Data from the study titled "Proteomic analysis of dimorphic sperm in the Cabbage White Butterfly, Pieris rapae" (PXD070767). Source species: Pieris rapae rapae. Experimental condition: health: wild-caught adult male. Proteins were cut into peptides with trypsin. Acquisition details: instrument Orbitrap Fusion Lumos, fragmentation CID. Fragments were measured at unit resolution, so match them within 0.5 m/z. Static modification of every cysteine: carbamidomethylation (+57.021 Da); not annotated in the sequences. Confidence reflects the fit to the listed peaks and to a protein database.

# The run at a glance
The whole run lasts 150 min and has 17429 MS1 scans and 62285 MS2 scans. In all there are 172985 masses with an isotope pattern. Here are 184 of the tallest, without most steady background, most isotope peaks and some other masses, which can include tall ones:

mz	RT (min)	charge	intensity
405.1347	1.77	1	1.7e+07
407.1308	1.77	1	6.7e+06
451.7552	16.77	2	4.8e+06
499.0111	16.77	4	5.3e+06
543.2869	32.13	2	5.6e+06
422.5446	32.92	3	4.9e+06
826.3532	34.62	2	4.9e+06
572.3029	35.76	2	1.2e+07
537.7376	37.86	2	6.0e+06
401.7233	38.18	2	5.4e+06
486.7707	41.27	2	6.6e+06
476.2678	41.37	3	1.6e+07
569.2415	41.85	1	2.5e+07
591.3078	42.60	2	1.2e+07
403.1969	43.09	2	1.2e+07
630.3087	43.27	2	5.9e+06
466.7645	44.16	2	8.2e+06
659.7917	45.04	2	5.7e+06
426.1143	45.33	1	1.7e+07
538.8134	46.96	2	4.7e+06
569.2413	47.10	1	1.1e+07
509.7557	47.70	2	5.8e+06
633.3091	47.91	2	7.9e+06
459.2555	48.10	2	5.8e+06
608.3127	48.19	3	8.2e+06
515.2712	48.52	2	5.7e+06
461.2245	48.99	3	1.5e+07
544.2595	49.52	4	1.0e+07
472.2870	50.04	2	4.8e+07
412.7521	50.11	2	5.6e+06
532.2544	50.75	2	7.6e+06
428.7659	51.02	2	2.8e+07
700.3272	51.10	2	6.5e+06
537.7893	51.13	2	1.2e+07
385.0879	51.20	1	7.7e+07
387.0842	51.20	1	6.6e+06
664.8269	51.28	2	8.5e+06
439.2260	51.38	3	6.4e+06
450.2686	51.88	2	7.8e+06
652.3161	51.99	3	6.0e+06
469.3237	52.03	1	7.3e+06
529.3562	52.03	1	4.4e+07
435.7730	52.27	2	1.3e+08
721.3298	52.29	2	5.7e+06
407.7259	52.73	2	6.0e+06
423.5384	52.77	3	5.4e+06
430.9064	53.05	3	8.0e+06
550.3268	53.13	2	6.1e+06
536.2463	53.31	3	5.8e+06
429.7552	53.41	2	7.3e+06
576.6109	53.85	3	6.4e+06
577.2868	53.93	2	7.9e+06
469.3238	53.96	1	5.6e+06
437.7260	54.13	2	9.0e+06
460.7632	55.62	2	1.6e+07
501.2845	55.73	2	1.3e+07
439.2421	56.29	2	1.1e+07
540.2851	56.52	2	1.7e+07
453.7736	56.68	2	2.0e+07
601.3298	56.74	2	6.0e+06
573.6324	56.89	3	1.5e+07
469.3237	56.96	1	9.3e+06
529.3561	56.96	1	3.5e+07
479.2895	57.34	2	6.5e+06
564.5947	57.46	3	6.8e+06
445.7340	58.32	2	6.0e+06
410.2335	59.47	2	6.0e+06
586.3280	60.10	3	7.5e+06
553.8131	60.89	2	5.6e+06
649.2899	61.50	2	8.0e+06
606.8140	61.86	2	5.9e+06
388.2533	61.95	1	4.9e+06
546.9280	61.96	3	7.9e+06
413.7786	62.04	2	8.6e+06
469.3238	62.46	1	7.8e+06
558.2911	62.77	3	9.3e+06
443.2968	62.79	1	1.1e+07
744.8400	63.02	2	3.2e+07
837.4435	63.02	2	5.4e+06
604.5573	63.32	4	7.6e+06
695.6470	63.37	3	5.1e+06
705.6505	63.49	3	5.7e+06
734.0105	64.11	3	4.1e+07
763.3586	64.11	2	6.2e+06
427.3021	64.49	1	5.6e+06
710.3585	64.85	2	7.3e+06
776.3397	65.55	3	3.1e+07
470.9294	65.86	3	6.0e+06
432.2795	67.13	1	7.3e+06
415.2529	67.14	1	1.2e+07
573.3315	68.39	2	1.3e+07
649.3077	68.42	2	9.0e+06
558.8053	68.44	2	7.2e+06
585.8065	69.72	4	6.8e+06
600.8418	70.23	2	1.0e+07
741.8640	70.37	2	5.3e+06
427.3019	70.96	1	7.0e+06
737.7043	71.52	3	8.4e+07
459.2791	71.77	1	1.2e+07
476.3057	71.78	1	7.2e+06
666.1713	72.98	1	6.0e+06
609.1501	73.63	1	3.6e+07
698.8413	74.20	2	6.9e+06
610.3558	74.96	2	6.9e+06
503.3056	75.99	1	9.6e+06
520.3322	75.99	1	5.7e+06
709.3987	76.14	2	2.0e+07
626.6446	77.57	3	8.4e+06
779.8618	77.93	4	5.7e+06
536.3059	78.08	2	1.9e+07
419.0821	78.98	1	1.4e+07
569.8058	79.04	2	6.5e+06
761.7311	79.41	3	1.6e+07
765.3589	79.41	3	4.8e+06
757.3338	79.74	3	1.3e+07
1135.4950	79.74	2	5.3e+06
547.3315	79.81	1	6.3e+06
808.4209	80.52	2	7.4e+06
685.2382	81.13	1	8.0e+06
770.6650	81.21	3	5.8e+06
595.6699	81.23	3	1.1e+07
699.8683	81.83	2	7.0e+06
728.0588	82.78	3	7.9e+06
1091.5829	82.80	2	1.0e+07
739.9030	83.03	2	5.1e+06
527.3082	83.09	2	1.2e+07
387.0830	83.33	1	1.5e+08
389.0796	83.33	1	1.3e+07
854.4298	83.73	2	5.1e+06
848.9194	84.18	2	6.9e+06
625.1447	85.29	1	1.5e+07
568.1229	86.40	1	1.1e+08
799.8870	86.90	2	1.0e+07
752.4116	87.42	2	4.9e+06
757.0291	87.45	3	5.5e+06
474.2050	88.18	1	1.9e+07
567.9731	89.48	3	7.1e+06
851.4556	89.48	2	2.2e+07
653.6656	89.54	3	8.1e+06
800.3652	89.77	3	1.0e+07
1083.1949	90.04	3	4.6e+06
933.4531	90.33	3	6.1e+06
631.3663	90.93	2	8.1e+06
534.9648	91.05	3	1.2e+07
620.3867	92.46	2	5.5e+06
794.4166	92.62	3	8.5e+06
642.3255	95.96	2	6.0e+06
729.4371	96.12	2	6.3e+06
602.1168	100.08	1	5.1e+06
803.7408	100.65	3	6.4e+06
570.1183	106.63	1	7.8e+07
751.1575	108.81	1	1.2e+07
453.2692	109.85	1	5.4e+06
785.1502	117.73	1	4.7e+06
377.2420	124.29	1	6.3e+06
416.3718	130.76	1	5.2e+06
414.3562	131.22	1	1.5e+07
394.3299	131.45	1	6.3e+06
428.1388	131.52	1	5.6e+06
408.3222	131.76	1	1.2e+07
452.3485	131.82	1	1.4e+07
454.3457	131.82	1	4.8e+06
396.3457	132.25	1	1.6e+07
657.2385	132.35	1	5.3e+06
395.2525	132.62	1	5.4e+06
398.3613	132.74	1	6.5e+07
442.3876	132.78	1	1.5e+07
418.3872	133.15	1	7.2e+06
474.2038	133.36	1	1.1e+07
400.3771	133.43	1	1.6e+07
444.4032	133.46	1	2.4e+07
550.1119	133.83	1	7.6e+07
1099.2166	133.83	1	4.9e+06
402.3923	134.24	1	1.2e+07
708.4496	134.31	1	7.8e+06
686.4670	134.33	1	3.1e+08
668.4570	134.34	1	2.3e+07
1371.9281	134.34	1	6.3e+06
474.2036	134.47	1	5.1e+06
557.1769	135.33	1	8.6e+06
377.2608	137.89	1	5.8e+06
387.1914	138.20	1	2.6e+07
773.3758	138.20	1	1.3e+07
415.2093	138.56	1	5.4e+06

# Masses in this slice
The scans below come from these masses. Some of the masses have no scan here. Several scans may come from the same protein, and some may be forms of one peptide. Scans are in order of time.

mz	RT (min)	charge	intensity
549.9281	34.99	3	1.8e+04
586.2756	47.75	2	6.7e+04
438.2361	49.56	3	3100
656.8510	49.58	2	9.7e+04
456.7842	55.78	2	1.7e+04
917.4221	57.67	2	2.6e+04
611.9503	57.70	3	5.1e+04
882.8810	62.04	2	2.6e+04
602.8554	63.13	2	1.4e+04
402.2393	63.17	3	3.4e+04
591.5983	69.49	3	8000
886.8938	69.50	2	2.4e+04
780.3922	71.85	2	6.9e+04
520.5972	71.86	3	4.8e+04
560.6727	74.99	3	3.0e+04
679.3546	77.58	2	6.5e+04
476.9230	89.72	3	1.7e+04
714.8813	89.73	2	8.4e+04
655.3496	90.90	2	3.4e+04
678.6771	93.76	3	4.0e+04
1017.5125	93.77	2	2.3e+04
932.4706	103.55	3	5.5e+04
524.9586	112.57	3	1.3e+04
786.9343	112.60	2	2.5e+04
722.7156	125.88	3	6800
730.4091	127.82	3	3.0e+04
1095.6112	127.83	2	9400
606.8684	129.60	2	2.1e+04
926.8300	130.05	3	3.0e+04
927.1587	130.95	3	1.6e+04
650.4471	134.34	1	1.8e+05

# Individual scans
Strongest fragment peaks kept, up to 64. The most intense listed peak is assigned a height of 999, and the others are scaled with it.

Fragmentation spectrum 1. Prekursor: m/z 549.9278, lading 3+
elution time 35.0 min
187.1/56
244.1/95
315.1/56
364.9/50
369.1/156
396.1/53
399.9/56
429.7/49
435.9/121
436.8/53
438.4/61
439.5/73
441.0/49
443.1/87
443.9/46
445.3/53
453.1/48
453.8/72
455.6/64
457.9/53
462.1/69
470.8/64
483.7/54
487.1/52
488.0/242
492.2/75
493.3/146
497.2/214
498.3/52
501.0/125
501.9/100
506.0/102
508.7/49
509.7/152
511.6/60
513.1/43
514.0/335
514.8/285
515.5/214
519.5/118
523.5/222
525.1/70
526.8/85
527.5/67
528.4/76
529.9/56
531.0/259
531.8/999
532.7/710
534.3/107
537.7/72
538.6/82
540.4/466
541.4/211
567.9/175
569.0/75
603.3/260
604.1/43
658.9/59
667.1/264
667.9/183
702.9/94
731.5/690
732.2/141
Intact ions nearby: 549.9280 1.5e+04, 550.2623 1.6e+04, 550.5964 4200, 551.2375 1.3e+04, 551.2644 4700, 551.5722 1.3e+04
Assigned peaks: 731.5 [y(15)²⁺] | 514.0 [b(6)] | 603.3 [y(12)²⁺] | 488.0 [y(15)³⁺] | 497.2 [b(6)-NH3] | 567.9 [y(11)²⁺] | 493.3 [b(12)²⁺] | 534.3 [y(4)] | 244.1 [b(3)] | 702.9 [y(14)²⁺] | 443.1 [b(5)] | 187.1 [b(2)] | 315.1 [b(4)] | 498.3 [b(6)-NH3+i]
Rank 1: DAGAQAGGGATKEEMVR (very strong)

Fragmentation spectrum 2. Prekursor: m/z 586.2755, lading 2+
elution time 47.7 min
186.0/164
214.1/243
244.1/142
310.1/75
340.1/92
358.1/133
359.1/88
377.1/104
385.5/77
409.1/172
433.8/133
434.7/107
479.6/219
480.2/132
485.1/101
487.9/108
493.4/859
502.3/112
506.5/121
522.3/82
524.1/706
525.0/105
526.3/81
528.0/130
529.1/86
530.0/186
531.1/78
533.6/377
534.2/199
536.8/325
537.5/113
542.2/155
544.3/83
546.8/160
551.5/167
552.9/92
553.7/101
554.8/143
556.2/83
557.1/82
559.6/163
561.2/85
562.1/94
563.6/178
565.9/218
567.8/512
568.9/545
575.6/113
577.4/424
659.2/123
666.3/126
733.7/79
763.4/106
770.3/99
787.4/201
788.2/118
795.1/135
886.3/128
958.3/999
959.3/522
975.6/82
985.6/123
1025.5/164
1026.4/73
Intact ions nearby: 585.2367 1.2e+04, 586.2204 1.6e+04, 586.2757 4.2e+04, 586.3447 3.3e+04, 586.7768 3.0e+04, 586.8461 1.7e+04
Assigned peaks: 958.3 [y(7)] | 959.3 [y(7)+i] | 577.4 [precursor-H2O²⁺] | 214.1 [b(2)] | 409.1 [y(3)] | 186.0 [a(2)] | 1025.5 [b(8)] | 795.1 [y(6)] | 666.3 [y(5) or b(5)] | 763.4 [b(6)] | 377.1 [b(3)] | 310.1 [y(2)] | 1026.4 [b(8)+i]
Rank 1: NVYECPVYK (very strong)

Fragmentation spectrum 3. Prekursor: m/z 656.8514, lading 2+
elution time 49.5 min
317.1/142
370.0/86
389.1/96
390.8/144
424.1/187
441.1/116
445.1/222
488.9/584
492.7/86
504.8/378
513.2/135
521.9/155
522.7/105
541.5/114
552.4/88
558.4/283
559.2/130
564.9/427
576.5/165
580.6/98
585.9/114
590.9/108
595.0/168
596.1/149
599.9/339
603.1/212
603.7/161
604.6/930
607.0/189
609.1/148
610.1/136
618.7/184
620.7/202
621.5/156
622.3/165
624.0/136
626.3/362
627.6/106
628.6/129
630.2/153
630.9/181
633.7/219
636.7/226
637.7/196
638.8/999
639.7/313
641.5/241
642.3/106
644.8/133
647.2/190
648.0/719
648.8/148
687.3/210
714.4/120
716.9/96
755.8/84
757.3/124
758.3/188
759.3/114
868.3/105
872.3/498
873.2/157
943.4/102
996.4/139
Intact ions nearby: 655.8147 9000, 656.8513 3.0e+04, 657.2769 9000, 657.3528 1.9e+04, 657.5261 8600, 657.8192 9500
Assigned peaks: 648.0 [precursor-H2O²⁺] | 872.3 [y(8)] | 564.9 [y(11)²⁺] | 626.3 [b(7)] | 558.4 [y(5)] | 445.1 [y(4)] | 687.3 [y(6)] | 758.3 [y(7)] | 424.1 [b(5)-NH3] | 873.2 [y(8)+i] | 317.1 [y(3)] | 996.4 [b(10)] | 441.1 [b(5)] | 759.3 [y(7)+i] | 868.3 [b(9)] | 943.4 [y(9)]
Rank 1: ALNAANAELQAAR (very strong)

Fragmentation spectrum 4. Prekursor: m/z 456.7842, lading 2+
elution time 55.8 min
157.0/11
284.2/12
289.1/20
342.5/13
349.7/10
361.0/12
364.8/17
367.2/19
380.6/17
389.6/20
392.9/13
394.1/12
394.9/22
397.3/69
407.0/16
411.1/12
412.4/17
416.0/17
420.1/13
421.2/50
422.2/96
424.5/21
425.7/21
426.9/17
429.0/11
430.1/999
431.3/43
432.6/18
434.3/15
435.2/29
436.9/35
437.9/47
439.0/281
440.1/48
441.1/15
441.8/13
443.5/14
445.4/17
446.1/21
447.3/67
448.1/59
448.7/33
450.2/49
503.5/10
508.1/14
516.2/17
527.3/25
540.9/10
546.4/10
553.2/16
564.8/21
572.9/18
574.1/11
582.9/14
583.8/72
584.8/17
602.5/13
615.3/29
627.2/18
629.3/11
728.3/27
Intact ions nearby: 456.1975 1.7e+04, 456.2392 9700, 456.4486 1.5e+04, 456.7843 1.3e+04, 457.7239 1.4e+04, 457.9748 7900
Assigned peaks: 397.3 [b(4)] | 615.3 [y(6)] | 728.3 [y(7)] | 289.1 [y(3)]
Rank 1: LAIVQVGGR (strong)

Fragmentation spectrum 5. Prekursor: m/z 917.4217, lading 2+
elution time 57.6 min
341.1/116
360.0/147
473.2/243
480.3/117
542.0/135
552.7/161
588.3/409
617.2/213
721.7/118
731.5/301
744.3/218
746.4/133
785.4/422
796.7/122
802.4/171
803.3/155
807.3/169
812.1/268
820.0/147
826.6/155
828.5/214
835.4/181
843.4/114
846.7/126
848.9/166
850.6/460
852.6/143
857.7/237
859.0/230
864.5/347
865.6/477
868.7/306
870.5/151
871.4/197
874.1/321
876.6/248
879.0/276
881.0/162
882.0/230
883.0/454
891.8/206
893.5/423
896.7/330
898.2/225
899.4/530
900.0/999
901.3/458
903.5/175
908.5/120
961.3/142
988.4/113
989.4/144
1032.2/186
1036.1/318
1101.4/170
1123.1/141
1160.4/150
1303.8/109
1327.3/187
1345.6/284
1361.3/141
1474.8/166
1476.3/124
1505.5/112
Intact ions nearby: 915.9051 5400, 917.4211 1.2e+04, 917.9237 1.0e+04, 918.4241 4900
Assigned peaks: 588.3 [y(5)] | 1345.6 [y(13)] | 473.2 [y(4)] | 1032.2 [b(10)] | 802.4 [y(7)] | 1474.8 [y(14)] | 360.0 [b(3) or y(3)] | 961.3 [b(9)] | 542.0 [b(5)-H2O] | 746.4 [b(7)] | 908.5 [precursor-H2O²⁺]
Rank 1: CQAEADATNATIDLANR (very strong)

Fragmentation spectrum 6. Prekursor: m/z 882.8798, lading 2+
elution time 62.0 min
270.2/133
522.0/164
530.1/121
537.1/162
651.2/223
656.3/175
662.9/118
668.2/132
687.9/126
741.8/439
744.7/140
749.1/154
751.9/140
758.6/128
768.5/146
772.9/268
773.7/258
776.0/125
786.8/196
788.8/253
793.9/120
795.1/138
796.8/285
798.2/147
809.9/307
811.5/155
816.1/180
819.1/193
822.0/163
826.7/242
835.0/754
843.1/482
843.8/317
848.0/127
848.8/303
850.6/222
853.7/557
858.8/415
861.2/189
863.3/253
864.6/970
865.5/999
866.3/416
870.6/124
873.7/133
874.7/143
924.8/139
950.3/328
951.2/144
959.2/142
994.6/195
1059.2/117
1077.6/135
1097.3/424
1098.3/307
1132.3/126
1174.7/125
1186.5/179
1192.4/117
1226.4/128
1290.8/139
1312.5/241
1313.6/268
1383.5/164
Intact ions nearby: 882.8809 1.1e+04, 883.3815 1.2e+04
Assigned peaks: 1097.3 [y(9)] | 950.3 [y(8)] | 1098.3 [y(9)+i] | 1312.5 [y(12)] | 1383.5 [y(13)] | 522.0 [b(5)-H2O] | 951.2 [y(8)+i] | 873.7 [precursor-H2O²⁺] | 668.2 [b(7)]
Rank 1: MSYASGAFCEENLGTK (strong)

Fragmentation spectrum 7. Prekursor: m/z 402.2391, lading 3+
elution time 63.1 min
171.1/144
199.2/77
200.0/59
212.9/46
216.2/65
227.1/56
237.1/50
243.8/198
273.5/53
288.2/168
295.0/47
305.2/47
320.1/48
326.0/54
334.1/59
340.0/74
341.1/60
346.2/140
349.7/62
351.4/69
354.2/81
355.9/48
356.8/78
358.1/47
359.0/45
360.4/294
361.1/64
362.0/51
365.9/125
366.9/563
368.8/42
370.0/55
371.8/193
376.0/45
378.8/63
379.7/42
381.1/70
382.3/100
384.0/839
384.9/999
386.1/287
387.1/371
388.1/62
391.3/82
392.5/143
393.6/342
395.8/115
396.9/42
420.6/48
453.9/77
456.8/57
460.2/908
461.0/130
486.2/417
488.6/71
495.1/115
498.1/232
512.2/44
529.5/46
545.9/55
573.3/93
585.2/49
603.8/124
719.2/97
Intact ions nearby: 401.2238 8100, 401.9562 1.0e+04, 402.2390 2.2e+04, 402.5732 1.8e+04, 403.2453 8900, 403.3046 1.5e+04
Assigned peaks: 486.2 [y(4)] | 387.1 [y(3)] | 393.6 [y(7)²⁺] | 360.4 [b(7)²⁺] | 243.8 [y(4)²⁺] | 288.2 [y(2)] | 495.1 [y(9)²⁺] | 719.2 [b(7)] | 388.1 [y(3)+i]
Rank 1: SKFGDALVVIR (strong)

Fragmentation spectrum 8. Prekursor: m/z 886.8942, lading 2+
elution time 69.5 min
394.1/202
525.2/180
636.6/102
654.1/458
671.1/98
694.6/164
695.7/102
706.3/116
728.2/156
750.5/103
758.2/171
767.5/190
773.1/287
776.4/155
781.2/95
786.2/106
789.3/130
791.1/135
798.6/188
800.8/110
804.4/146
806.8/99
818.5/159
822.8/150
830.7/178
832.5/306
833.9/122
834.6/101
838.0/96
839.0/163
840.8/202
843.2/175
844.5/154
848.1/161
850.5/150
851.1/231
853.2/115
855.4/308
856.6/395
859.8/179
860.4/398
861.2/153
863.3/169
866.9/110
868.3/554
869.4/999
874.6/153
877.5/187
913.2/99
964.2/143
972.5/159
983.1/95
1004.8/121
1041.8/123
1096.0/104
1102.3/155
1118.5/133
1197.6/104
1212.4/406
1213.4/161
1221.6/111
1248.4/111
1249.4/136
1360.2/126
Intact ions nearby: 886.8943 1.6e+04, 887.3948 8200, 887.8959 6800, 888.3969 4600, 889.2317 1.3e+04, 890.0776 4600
Assigned peaks: 868.3 [y(7)] | 654.1 [y(5)] | 1212.4 [y(10)] | 394.1 [y(3)] | 767.5 [y(6)] | 525.2 [y(4)] | 1213.4 [y(10)+i] | 776.4 [b(7)] | 1102.3 [b(10)-NH3] | 1248.4 [b(11)]
Rank 1: ALDNFSQETLEMCSK (very strong)

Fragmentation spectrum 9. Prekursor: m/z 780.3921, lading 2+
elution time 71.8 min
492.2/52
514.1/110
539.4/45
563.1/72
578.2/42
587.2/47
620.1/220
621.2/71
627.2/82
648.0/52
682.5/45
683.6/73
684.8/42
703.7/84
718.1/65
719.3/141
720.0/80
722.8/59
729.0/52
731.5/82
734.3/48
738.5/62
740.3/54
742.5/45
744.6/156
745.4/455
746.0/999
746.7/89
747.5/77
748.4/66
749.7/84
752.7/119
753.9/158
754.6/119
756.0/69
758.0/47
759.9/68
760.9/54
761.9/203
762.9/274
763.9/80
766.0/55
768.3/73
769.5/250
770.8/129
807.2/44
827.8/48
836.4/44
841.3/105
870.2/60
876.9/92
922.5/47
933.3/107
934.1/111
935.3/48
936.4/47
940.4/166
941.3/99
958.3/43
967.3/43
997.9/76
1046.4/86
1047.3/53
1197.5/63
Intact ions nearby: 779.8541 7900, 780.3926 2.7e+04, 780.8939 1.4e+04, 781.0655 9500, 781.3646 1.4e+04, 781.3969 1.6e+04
Assigned peaks: 620.1 [y(6)] | 940.4 [b(9)] | 719.3 [y(7)] | 514.1 [b(5)] | 933.3 [y(9)] | 841.3 [b(8)] | 941.3 [b(9)+i] | 1046.4 [y(10)] | 627.2 [b(6)] | 563.1 [y(5)] | 621.2 [y(6)+i] | 1197.5 [b(12)] | 1047.3 [y(10)+i] | 492.2 [y(4)]
Rank 1: AAEELIDVVGAESEK (very strong)

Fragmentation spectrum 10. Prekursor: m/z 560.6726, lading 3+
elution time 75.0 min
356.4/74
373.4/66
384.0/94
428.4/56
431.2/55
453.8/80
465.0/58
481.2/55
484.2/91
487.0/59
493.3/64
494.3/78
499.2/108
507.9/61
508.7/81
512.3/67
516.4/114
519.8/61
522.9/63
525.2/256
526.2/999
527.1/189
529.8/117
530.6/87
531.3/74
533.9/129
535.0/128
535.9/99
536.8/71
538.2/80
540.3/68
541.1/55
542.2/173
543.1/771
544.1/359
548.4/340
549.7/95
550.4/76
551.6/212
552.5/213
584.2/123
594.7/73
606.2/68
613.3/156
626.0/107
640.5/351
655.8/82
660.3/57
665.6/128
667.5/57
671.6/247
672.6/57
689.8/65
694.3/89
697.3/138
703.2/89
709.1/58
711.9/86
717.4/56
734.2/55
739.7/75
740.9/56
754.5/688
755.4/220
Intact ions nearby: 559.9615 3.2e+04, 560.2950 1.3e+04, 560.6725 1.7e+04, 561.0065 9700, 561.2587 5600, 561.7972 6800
Assigned peaks: 754.5 [y(14)²⁺] | 640.5 [y(12)²⁺] | 613.3 [y(5) or b(6)] | 516.4 [y(4)] | 499.2 [y(4)-NH3] | 694.3 [b(7)-H2O]
Rank 1: TADILVVGIGKPELVR (very strong)

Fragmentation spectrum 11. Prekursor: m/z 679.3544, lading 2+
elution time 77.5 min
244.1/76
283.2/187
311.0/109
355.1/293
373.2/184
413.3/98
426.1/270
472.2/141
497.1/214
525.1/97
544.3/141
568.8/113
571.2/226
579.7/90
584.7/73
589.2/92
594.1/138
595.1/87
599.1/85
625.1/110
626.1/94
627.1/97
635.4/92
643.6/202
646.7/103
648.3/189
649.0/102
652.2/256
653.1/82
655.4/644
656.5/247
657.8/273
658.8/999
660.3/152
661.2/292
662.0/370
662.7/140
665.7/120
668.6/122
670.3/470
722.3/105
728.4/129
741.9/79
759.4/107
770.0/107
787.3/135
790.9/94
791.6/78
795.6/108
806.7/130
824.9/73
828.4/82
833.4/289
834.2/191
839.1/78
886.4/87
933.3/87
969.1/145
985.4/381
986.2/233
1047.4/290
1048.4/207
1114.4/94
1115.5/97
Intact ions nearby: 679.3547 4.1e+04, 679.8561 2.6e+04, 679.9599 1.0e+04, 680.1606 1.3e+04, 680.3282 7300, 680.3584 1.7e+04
Assigned peaks: 985.4 [b(8)] | 355.1 [y(3)-H2O] | 1047.4 [y(9)] | 833.4 [y(7)] | 426.1 [b(3)] | 986.2 [b(8)+i] | 571.2 [y(5)] | 497.1 [a(4)] | 1048.4 [y(9)+i] | 834.2 [y(7)+i] | 283.2 [a(2)] | 373.2 [y(3)] | 472.2 [y(4)] | 787.3 [b(6)] | 311.0 [b(2)] | 525.1 [b(4)] | 1114.4 [b(9)] | 886.4 [b(7)] | 244.1 [y(2)]
Rank 1: FYDVYVVVEPK (very strong)

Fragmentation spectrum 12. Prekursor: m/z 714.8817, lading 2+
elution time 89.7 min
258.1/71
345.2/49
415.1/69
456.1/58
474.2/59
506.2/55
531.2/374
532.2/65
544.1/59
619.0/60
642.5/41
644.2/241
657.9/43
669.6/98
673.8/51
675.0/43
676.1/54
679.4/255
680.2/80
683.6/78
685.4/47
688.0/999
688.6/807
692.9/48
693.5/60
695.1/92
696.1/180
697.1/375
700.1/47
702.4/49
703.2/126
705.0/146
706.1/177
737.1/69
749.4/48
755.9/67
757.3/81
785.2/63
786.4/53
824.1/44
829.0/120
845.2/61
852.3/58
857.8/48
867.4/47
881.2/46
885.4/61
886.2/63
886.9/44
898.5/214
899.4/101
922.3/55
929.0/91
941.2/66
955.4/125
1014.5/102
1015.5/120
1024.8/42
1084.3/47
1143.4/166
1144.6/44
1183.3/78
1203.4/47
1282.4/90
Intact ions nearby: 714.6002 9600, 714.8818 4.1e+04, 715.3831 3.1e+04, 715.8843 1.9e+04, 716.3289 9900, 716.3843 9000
Assigned peaks: 531.2 [y(5)] | 644.2 [y(6)] | 898.5 [b(8)] | 706.1 [precursor-H2O²⁺] | 1143.4 [y(10)] | 955.4 [b(9)] | 1014.5 [y(9)] | 899.4 [b(8)+i] | 1282.4 [b(12)] | 757.3 [y(7)] | 1183.3 [b(11)] | 258.1 [a(3)] | 415.1 [b(4)] | 532.2 [y(5)+i] | 785.2 [b(7)] | 885.4 [y(8)] | 544.1 [b(5)] | 474.2 [y(4)] | 456.1 [y(4)-H2O] | 345.2 [y(3)] | 867.4 [y(8)-H2O] | 1084.3 [b(10)] | 881.2 [b(8)-NH3] | 1144.6 [y(10)+i]
Rank 1: DGLEEQLLGEVVK (very strong)

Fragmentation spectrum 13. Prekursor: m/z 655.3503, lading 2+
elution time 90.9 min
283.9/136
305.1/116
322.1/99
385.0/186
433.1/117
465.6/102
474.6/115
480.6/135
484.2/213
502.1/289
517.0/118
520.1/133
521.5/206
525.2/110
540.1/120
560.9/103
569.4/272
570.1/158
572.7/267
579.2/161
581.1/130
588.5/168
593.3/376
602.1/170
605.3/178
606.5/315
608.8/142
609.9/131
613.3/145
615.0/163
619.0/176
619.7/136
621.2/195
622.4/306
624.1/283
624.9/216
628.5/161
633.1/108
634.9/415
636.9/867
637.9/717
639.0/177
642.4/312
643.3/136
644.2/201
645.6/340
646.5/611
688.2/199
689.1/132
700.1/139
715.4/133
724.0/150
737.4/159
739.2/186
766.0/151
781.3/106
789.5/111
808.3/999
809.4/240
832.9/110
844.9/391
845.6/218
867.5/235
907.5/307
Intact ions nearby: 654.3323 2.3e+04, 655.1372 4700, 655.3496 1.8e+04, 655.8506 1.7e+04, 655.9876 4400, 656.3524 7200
Assigned peaks: 808.3 [y(6)] | 646.5 [precursor-H2O²⁺] | 907.5 [y(7)] | 622.4 [y(5)] | 502.1 [b(5)] | 809.4 [y(6)+i] | 484.2 [b(5)-H2O] | 688.2 [b(6)] | 385.0 [b(4)-H2O]
Rank 1: GPTFVWTFNLK (strong)

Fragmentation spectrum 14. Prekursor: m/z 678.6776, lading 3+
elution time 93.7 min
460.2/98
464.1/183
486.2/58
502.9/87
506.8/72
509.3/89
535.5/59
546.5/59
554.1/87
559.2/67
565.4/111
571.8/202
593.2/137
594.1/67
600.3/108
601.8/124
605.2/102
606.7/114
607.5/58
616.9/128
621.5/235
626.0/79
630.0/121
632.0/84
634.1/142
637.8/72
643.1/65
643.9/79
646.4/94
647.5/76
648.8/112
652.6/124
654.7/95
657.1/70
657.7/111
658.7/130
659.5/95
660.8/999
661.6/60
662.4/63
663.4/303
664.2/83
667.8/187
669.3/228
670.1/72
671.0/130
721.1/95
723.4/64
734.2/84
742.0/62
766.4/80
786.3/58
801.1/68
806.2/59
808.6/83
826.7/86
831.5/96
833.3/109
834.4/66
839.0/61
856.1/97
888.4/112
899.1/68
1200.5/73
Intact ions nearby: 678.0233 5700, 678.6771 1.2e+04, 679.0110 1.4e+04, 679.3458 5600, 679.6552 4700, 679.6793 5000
Assigned peaks: 669.3 [b(6)] | 464.1 [y(3)] | 593.2 [y(4)] | 888.4 [y(7)-NH3] | 565.4 [b(10)²⁺] | 657.7 [b(12)²⁺] | 502.9 [y(8)²⁺] | 670.1 [b(6)+i] | 506.8 [b(9)-H2O²⁺] | 594.1 [y(4)+i] | 839.0 [y(14)²⁺]
Rank 1: VEELTPFTIVALQECER (very strong)

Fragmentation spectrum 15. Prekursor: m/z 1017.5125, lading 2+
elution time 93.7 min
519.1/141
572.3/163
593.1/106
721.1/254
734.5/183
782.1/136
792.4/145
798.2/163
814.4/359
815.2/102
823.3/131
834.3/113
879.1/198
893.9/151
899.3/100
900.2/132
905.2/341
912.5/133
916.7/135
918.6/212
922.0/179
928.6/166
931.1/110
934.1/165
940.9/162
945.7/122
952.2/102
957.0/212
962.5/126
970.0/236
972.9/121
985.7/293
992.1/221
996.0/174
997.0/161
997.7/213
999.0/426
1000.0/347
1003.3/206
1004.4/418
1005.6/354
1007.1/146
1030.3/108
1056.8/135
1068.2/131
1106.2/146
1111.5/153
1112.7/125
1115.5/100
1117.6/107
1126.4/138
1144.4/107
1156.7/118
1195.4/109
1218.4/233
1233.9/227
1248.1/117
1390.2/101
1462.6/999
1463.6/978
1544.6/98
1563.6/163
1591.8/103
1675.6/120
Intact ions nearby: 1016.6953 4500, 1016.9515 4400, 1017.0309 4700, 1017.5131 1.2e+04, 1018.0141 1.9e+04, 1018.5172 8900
Assigned peaks: 1462.6 [y(12)] | 1463.6 [y(12)+i] | 1004.4 [y(8)] | 905.2 [y(7)] | 721.1 [y(5)] | 1218.4 [y(10)] | 572.3 [b(5)] | 798.2 [b(7)-H2O] | 1563.6 [y(13)] | 1111.5 [b(10)-H2O] | 1112.7 [b(10)-H2O+i] | 834.3 [y(6)] | 1030.3 [b(9)] | 1117.6 [y(9)] | 593.1 [y(4)] | 899.3 [b(8)-H2O]
Rank 1: VEELTPFTIVALQECER (very strong)

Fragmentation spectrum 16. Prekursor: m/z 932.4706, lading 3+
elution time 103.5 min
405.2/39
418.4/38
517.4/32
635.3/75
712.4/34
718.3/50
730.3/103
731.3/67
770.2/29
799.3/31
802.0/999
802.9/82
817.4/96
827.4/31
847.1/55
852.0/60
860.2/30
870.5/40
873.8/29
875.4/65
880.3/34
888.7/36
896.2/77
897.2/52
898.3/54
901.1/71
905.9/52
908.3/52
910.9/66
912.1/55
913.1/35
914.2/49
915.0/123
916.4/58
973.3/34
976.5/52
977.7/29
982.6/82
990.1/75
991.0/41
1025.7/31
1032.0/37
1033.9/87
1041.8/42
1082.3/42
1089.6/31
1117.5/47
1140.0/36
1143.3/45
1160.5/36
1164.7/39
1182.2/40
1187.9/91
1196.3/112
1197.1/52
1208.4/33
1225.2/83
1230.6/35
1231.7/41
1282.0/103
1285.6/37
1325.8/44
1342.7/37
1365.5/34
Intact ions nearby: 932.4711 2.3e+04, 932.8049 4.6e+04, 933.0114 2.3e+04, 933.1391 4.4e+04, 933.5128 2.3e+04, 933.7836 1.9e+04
Assigned peaks: 1196.3 [y(22)²⁺] | 730.3 [b(7)] | 1282.0 [b(24)²⁺] | 817.4 [b(8)] | 1033.9 [y(19)²⁺] | 1225.2 [b(23)²⁺] | 990.1 [y(18)²⁺] | 1231.7 [y(23)²⁺] | 405.2 [b(4)] | 1164.7 [b(11)] | 418.4 [y(4)] | 1140.0 [b(21)²⁺] | 712.4 [b(7)-H2O] | 517.4 [y(5)]
Rank 1: YAVAPEVSPYSWLSNNSWGGIVALSK (strong)

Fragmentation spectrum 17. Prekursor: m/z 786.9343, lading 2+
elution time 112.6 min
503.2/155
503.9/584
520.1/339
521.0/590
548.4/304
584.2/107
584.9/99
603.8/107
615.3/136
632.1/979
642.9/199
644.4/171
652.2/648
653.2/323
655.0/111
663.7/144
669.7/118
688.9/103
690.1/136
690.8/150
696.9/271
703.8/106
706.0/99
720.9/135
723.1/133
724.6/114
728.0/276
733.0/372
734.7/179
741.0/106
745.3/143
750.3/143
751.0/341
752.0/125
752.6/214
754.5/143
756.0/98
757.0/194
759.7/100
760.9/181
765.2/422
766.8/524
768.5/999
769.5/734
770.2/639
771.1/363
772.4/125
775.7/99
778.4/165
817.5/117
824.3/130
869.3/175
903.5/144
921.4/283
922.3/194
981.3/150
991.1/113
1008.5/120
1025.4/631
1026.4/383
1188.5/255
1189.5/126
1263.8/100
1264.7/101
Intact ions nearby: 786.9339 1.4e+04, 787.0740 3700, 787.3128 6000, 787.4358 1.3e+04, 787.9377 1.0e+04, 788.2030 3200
Assigned peaks: 652.2 [y(5)] | 1025.4 [y(8)] | 765.2 [y(6)] | 1026.4 [y(8)+i] | 653.2 [y(5)+i] | 921.4 [b(8)] | 1188.5 [y(9)] | 922.3 [b(8)+i] | 903.5 [b(8)-H2O] | 1189.5 [y(9)+i] | 1008.5 [y(8)-NH3]
Rank 1: ASLLYFILNDIYK (very strong)

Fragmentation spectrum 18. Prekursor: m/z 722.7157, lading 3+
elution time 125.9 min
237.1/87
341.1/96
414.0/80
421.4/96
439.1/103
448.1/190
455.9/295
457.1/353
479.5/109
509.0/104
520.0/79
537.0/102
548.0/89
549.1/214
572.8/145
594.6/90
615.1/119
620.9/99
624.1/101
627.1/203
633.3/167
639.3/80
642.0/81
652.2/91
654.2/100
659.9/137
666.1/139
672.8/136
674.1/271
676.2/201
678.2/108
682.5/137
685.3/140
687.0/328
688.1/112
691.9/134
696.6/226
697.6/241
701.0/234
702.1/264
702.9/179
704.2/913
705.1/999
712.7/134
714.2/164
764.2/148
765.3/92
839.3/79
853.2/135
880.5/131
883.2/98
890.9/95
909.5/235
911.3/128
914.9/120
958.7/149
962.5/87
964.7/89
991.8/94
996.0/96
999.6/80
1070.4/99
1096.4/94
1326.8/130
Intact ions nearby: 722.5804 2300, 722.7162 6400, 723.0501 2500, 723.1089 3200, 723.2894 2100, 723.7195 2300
Assigned peaks: no ion series assigned
Rank 1: unknown

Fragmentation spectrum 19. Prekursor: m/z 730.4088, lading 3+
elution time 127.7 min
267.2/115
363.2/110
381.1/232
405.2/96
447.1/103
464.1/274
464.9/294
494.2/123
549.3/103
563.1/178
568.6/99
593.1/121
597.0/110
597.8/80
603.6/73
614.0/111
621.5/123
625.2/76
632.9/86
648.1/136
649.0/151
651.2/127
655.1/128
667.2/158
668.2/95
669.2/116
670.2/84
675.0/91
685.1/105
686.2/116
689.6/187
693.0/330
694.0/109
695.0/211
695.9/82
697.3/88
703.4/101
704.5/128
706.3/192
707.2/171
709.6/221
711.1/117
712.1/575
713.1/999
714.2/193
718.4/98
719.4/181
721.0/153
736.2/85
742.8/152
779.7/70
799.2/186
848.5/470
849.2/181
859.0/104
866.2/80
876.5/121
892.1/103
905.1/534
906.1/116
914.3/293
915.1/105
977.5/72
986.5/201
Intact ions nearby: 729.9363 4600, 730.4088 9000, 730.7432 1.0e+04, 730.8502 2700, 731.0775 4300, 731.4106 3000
Assigned peaks: 905.1 [b(19)²⁺] | 848.5 [b(18)²⁺] | 693.0 [b(15)²⁺] | 914.3 [y(18)²⁺] | 381.1 [y(3)] | 706.3 [y(6)] | 799.2 [b(17)²⁺] | 494.2 [y(4)] | 876.5 [y(8)] | 363.2 [b(4)] | 625.2 [y(12)²⁺]
Rank 1: AFGSPPDAVVTVTAAVLVLFSK (strong)

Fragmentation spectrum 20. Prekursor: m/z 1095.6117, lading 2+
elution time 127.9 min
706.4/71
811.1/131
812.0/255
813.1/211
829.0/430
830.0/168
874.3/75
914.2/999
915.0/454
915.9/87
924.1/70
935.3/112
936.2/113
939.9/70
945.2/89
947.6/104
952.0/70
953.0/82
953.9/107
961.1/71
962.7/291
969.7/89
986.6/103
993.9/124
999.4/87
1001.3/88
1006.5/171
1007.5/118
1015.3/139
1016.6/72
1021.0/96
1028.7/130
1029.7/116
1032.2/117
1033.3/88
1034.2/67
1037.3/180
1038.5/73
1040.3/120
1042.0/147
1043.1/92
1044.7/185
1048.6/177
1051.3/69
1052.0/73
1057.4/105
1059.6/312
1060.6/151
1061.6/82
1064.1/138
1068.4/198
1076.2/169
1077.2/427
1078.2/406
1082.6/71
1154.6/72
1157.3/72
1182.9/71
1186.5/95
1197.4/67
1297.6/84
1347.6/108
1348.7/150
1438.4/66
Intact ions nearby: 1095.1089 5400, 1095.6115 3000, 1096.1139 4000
Assigned peaks: no ion series assigned
Rank 1: no peptide assigned

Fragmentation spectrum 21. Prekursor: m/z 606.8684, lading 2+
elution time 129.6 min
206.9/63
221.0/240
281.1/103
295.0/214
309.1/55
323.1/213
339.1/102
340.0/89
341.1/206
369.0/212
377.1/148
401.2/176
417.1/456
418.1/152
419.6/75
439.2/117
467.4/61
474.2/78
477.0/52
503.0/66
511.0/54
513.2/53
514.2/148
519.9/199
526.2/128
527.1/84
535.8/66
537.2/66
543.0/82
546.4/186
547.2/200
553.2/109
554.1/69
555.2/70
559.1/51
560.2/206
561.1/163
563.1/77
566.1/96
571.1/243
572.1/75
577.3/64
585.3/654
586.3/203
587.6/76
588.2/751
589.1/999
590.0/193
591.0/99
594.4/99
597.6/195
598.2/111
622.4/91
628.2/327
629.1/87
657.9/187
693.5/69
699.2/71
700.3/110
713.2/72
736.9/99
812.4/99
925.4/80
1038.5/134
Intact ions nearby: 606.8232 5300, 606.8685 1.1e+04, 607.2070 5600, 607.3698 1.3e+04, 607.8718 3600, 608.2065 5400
Assigned peaks: 585.3 [y(6)] | 628.2 [b(6)] | 586.3 [y(6)+i] | 401.2 [y(4) or b(3)] | 514.2 [y(5)] | 1038.5 [b(10)] | 812.4 [y(9)] | 629.1 [b(6)+i] | 925.4 [b(9) or y(10)] | 699.2 [b(7)] | 511.0 [b(5)-H2O]
Rank 1: WTLAGVALLLGV (strong)

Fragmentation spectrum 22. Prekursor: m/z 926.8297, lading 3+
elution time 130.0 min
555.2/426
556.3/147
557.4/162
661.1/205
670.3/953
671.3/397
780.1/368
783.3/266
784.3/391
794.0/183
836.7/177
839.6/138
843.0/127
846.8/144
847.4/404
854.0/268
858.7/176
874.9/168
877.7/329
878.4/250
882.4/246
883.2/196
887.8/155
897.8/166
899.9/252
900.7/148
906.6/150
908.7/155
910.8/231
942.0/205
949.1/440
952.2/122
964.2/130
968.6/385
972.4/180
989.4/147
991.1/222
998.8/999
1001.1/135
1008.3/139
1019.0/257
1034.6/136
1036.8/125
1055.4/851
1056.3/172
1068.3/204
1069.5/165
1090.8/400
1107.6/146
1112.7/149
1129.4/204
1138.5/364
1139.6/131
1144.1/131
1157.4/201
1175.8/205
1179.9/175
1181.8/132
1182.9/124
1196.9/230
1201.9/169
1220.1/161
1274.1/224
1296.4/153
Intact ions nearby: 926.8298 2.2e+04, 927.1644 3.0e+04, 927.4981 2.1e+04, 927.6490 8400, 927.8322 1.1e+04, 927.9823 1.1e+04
Assigned peaks: 998.8 [b(20)²⁺] | 670.3 [y(6)] | 1055.4 [b(21)²⁺] | 949.1 [b(19)²⁺] | 555.2 [y(5)] | 671.3 [y(6)+i] | 784.3 [y(15)²⁺] | 783.3 [y(7)] | 1019.0 [y(19)²⁺] | 882.4 [y(8)] | 1274.1 [b(25)²⁺] | 1175.8 [y(22)²⁺] | 1068.3 [y(10) or y(20)²⁺] | 556.3 [y(5)+i]
Rank 1: AVSNGDVVLLENIGETVDAVLDPLLGR (strong)

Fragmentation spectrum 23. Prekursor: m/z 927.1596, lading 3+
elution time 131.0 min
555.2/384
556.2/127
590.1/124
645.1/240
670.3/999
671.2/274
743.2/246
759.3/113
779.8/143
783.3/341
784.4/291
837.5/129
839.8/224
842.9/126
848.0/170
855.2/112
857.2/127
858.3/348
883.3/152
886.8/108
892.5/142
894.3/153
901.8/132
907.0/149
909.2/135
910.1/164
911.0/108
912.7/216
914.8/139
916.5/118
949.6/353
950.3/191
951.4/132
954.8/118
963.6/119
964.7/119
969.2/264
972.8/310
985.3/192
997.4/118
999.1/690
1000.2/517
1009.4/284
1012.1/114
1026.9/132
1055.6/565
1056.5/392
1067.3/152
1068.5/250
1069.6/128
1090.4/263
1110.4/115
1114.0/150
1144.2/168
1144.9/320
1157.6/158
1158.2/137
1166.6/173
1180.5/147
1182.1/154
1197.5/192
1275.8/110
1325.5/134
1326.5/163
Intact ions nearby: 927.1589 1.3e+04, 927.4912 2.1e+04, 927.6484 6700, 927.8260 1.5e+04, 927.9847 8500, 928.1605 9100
Relative to scan 22, the neutral mass is about 0.99 Da heavier. Shared peaks include scan 22's b(20)²⁺, b(21)²⁺, y(5), y(6) and y(7).
Assigned peaks: 670.3 [y(6)] | 999.1 [b(20)²⁺] | 1055.6 [b(21)²⁺] | 555.2 [y(5)] | 949.6 [b(19)²⁺] | 783.3 [y(7)] | 671.2 [y(6)+i] | 1068.5 [y(10) or y(20)²⁺] | 743.2 [b(8)] | 1325.5 [b(13)] | 556.2 [y(5)+i]
Rank 1: AVSN[Deamidated]GDVVLLENIGETVDAVLDPLLGR (weak); AVSNGDVVLLEN[Deamidated]IGETVDAVLDPLLGR (very weak)

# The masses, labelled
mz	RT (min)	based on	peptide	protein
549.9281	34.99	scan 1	DAGAQAGGGATKEEMVR	Dynein beta chain, ciliary-like (A0A9P0XD60)
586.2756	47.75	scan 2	NVYECPVYK	Dynein beta chain, ciliary-like (A0A9P0XD60)
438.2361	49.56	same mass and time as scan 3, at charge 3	ALNAANAELQAAR	Dynein beta chain, ciliary-like (A0A9P0XD60)
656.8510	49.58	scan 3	ALNAANAELQAAR	Dynein beta chain, ciliary-like (A0A9P0XD60)
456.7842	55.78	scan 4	LAIVQVGGR	C-1-tetrahydrofolate synthase, cytoplasmic (A0A821MJF7)
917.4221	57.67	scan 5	CQAEADATNATIDLANR	Dynein beta chain, ciliary-like (A0A9P0XD60)
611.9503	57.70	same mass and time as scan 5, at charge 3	CQAEADATNATIDLANR	Dynein beta chain, ciliary-like (A0A9P0XD60)
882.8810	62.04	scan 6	MSYASGAFCEENLGTK	Dynein beta chain, ciliary-like (A0A9P0XD60)
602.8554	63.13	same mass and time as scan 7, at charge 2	SKFGDALVVIR	Dynein beta chain, ciliary-like (A0A9P0XD60)
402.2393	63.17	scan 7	SKFGDALVVIR	Dynein beta chain, ciliary-like (A0A9P0XD60)
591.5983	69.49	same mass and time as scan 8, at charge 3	ALDNFSQETLEMCSK	Dynein beta chain, ciliary-like (A0A9P0XD60)
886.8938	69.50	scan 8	ALDNFSQETLEMCSK	Dynein beta chain, ciliary-like (A0A9P0XD60)
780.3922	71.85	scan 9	AAEELIDVVGAESEK	Dynein beta chain, ciliary-like (A0A9P0XD60)
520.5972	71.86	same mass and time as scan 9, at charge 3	AAEELIDVVGAESEK	Dynein beta chain, ciliary-like (A0A9P0XD60)
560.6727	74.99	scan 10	TADILVVGIGKPELVR	C-1-tetrahydrofolate synthase, cytoplasmic (A0A821MJF7)
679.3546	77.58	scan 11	FYDVYVVVEPK	Dynein beta chain, ciliary-like (A0A9P0XD60)
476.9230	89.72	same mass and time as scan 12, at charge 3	DGLEEQLLGEVVK	Dynein beta chain, ciliary-like (A0A9P0XD60)
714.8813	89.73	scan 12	DGLEEQLLGEVVK	Dynein beta chain, ciliary-like (A0A9P0XD60)
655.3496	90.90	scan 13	GPTFVWTFNLK	Dynein beta chain, ciliary-like (A0A9P0XD60)
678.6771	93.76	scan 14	VEELTPFTIVALQECER	Dynein beta chain, ciliary-like (A0A9P0XD60)
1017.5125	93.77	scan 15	VEELTPFTIVALQECER	Dynein beta chain, ciliary-like (A0A9P0XD60)
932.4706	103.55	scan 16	YAVAPEVSPYSWLSNNSWGGIVALSK	Dynein beta chain, ciliary-like (A0A9P0XD60)
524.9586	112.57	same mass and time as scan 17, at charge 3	ASLLYFILNDIYK	Dynein beta chain, ciliary-like (A0A9P0XD60)
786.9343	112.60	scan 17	ASLLYFILNDIYK	Dynein beta chain, ciliary-like (A0A9P0XD60)
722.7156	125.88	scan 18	unlabelled	-
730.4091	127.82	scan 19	AFGSPPDAVVTVTAAVLVLFSK	Dynein beta chain, ciliary-like (A0A9P0XD60)
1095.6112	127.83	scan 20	unlabelled	-
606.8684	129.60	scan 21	WTLAGVALLLGV	Dynein beta chain, ciliary-like (A0A9P0XD60)
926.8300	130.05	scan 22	AVSNGDVVLLENIGETVDAVLDPLLGR	Dynein beta chain, ciliary-like (A0A9P0XD60)
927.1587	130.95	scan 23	AVSN[Deamidated]GDVVLLENIGETVDAVLDPLLGR (uncertain)	Dynein beta chain, ciliary-like (A0A9P0XD60), if the peptide is right
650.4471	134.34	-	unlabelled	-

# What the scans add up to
- Scans 1, 2, 3, 5, 6, 7, 8, 9, 11, 12, 13, 14, 15, 16, 17, 19, 21 and 22: 17 peptides of Dynein beta chain, ciliary-like (PIBRA_LOCUS8274, A0A9P0XD60, Pieris brassicae). These scans cover residues 3224-3238, 3298-3319, 3396-3406, 3409-3421, 3455-3471, 3599-3609, 3622-3648, 3701-3713, 3803-3815, 3901-3926, 3982-3997, 4149-4163, 4326-4342, 4365-4381, 4564-4572, 4577-4587 and 4595-4606 of its 4606 residues. Scan 23 may belong here too.
- Scans 4 and 10: 2 peptides of C-1-tetrahydrofolate synthase, cytoplasmic (PMACD_LOCUS1666, A0A821MJF7, Pieris macdunnoughi). These scans cover residues 37-45 and 206-221 of its 933 residues.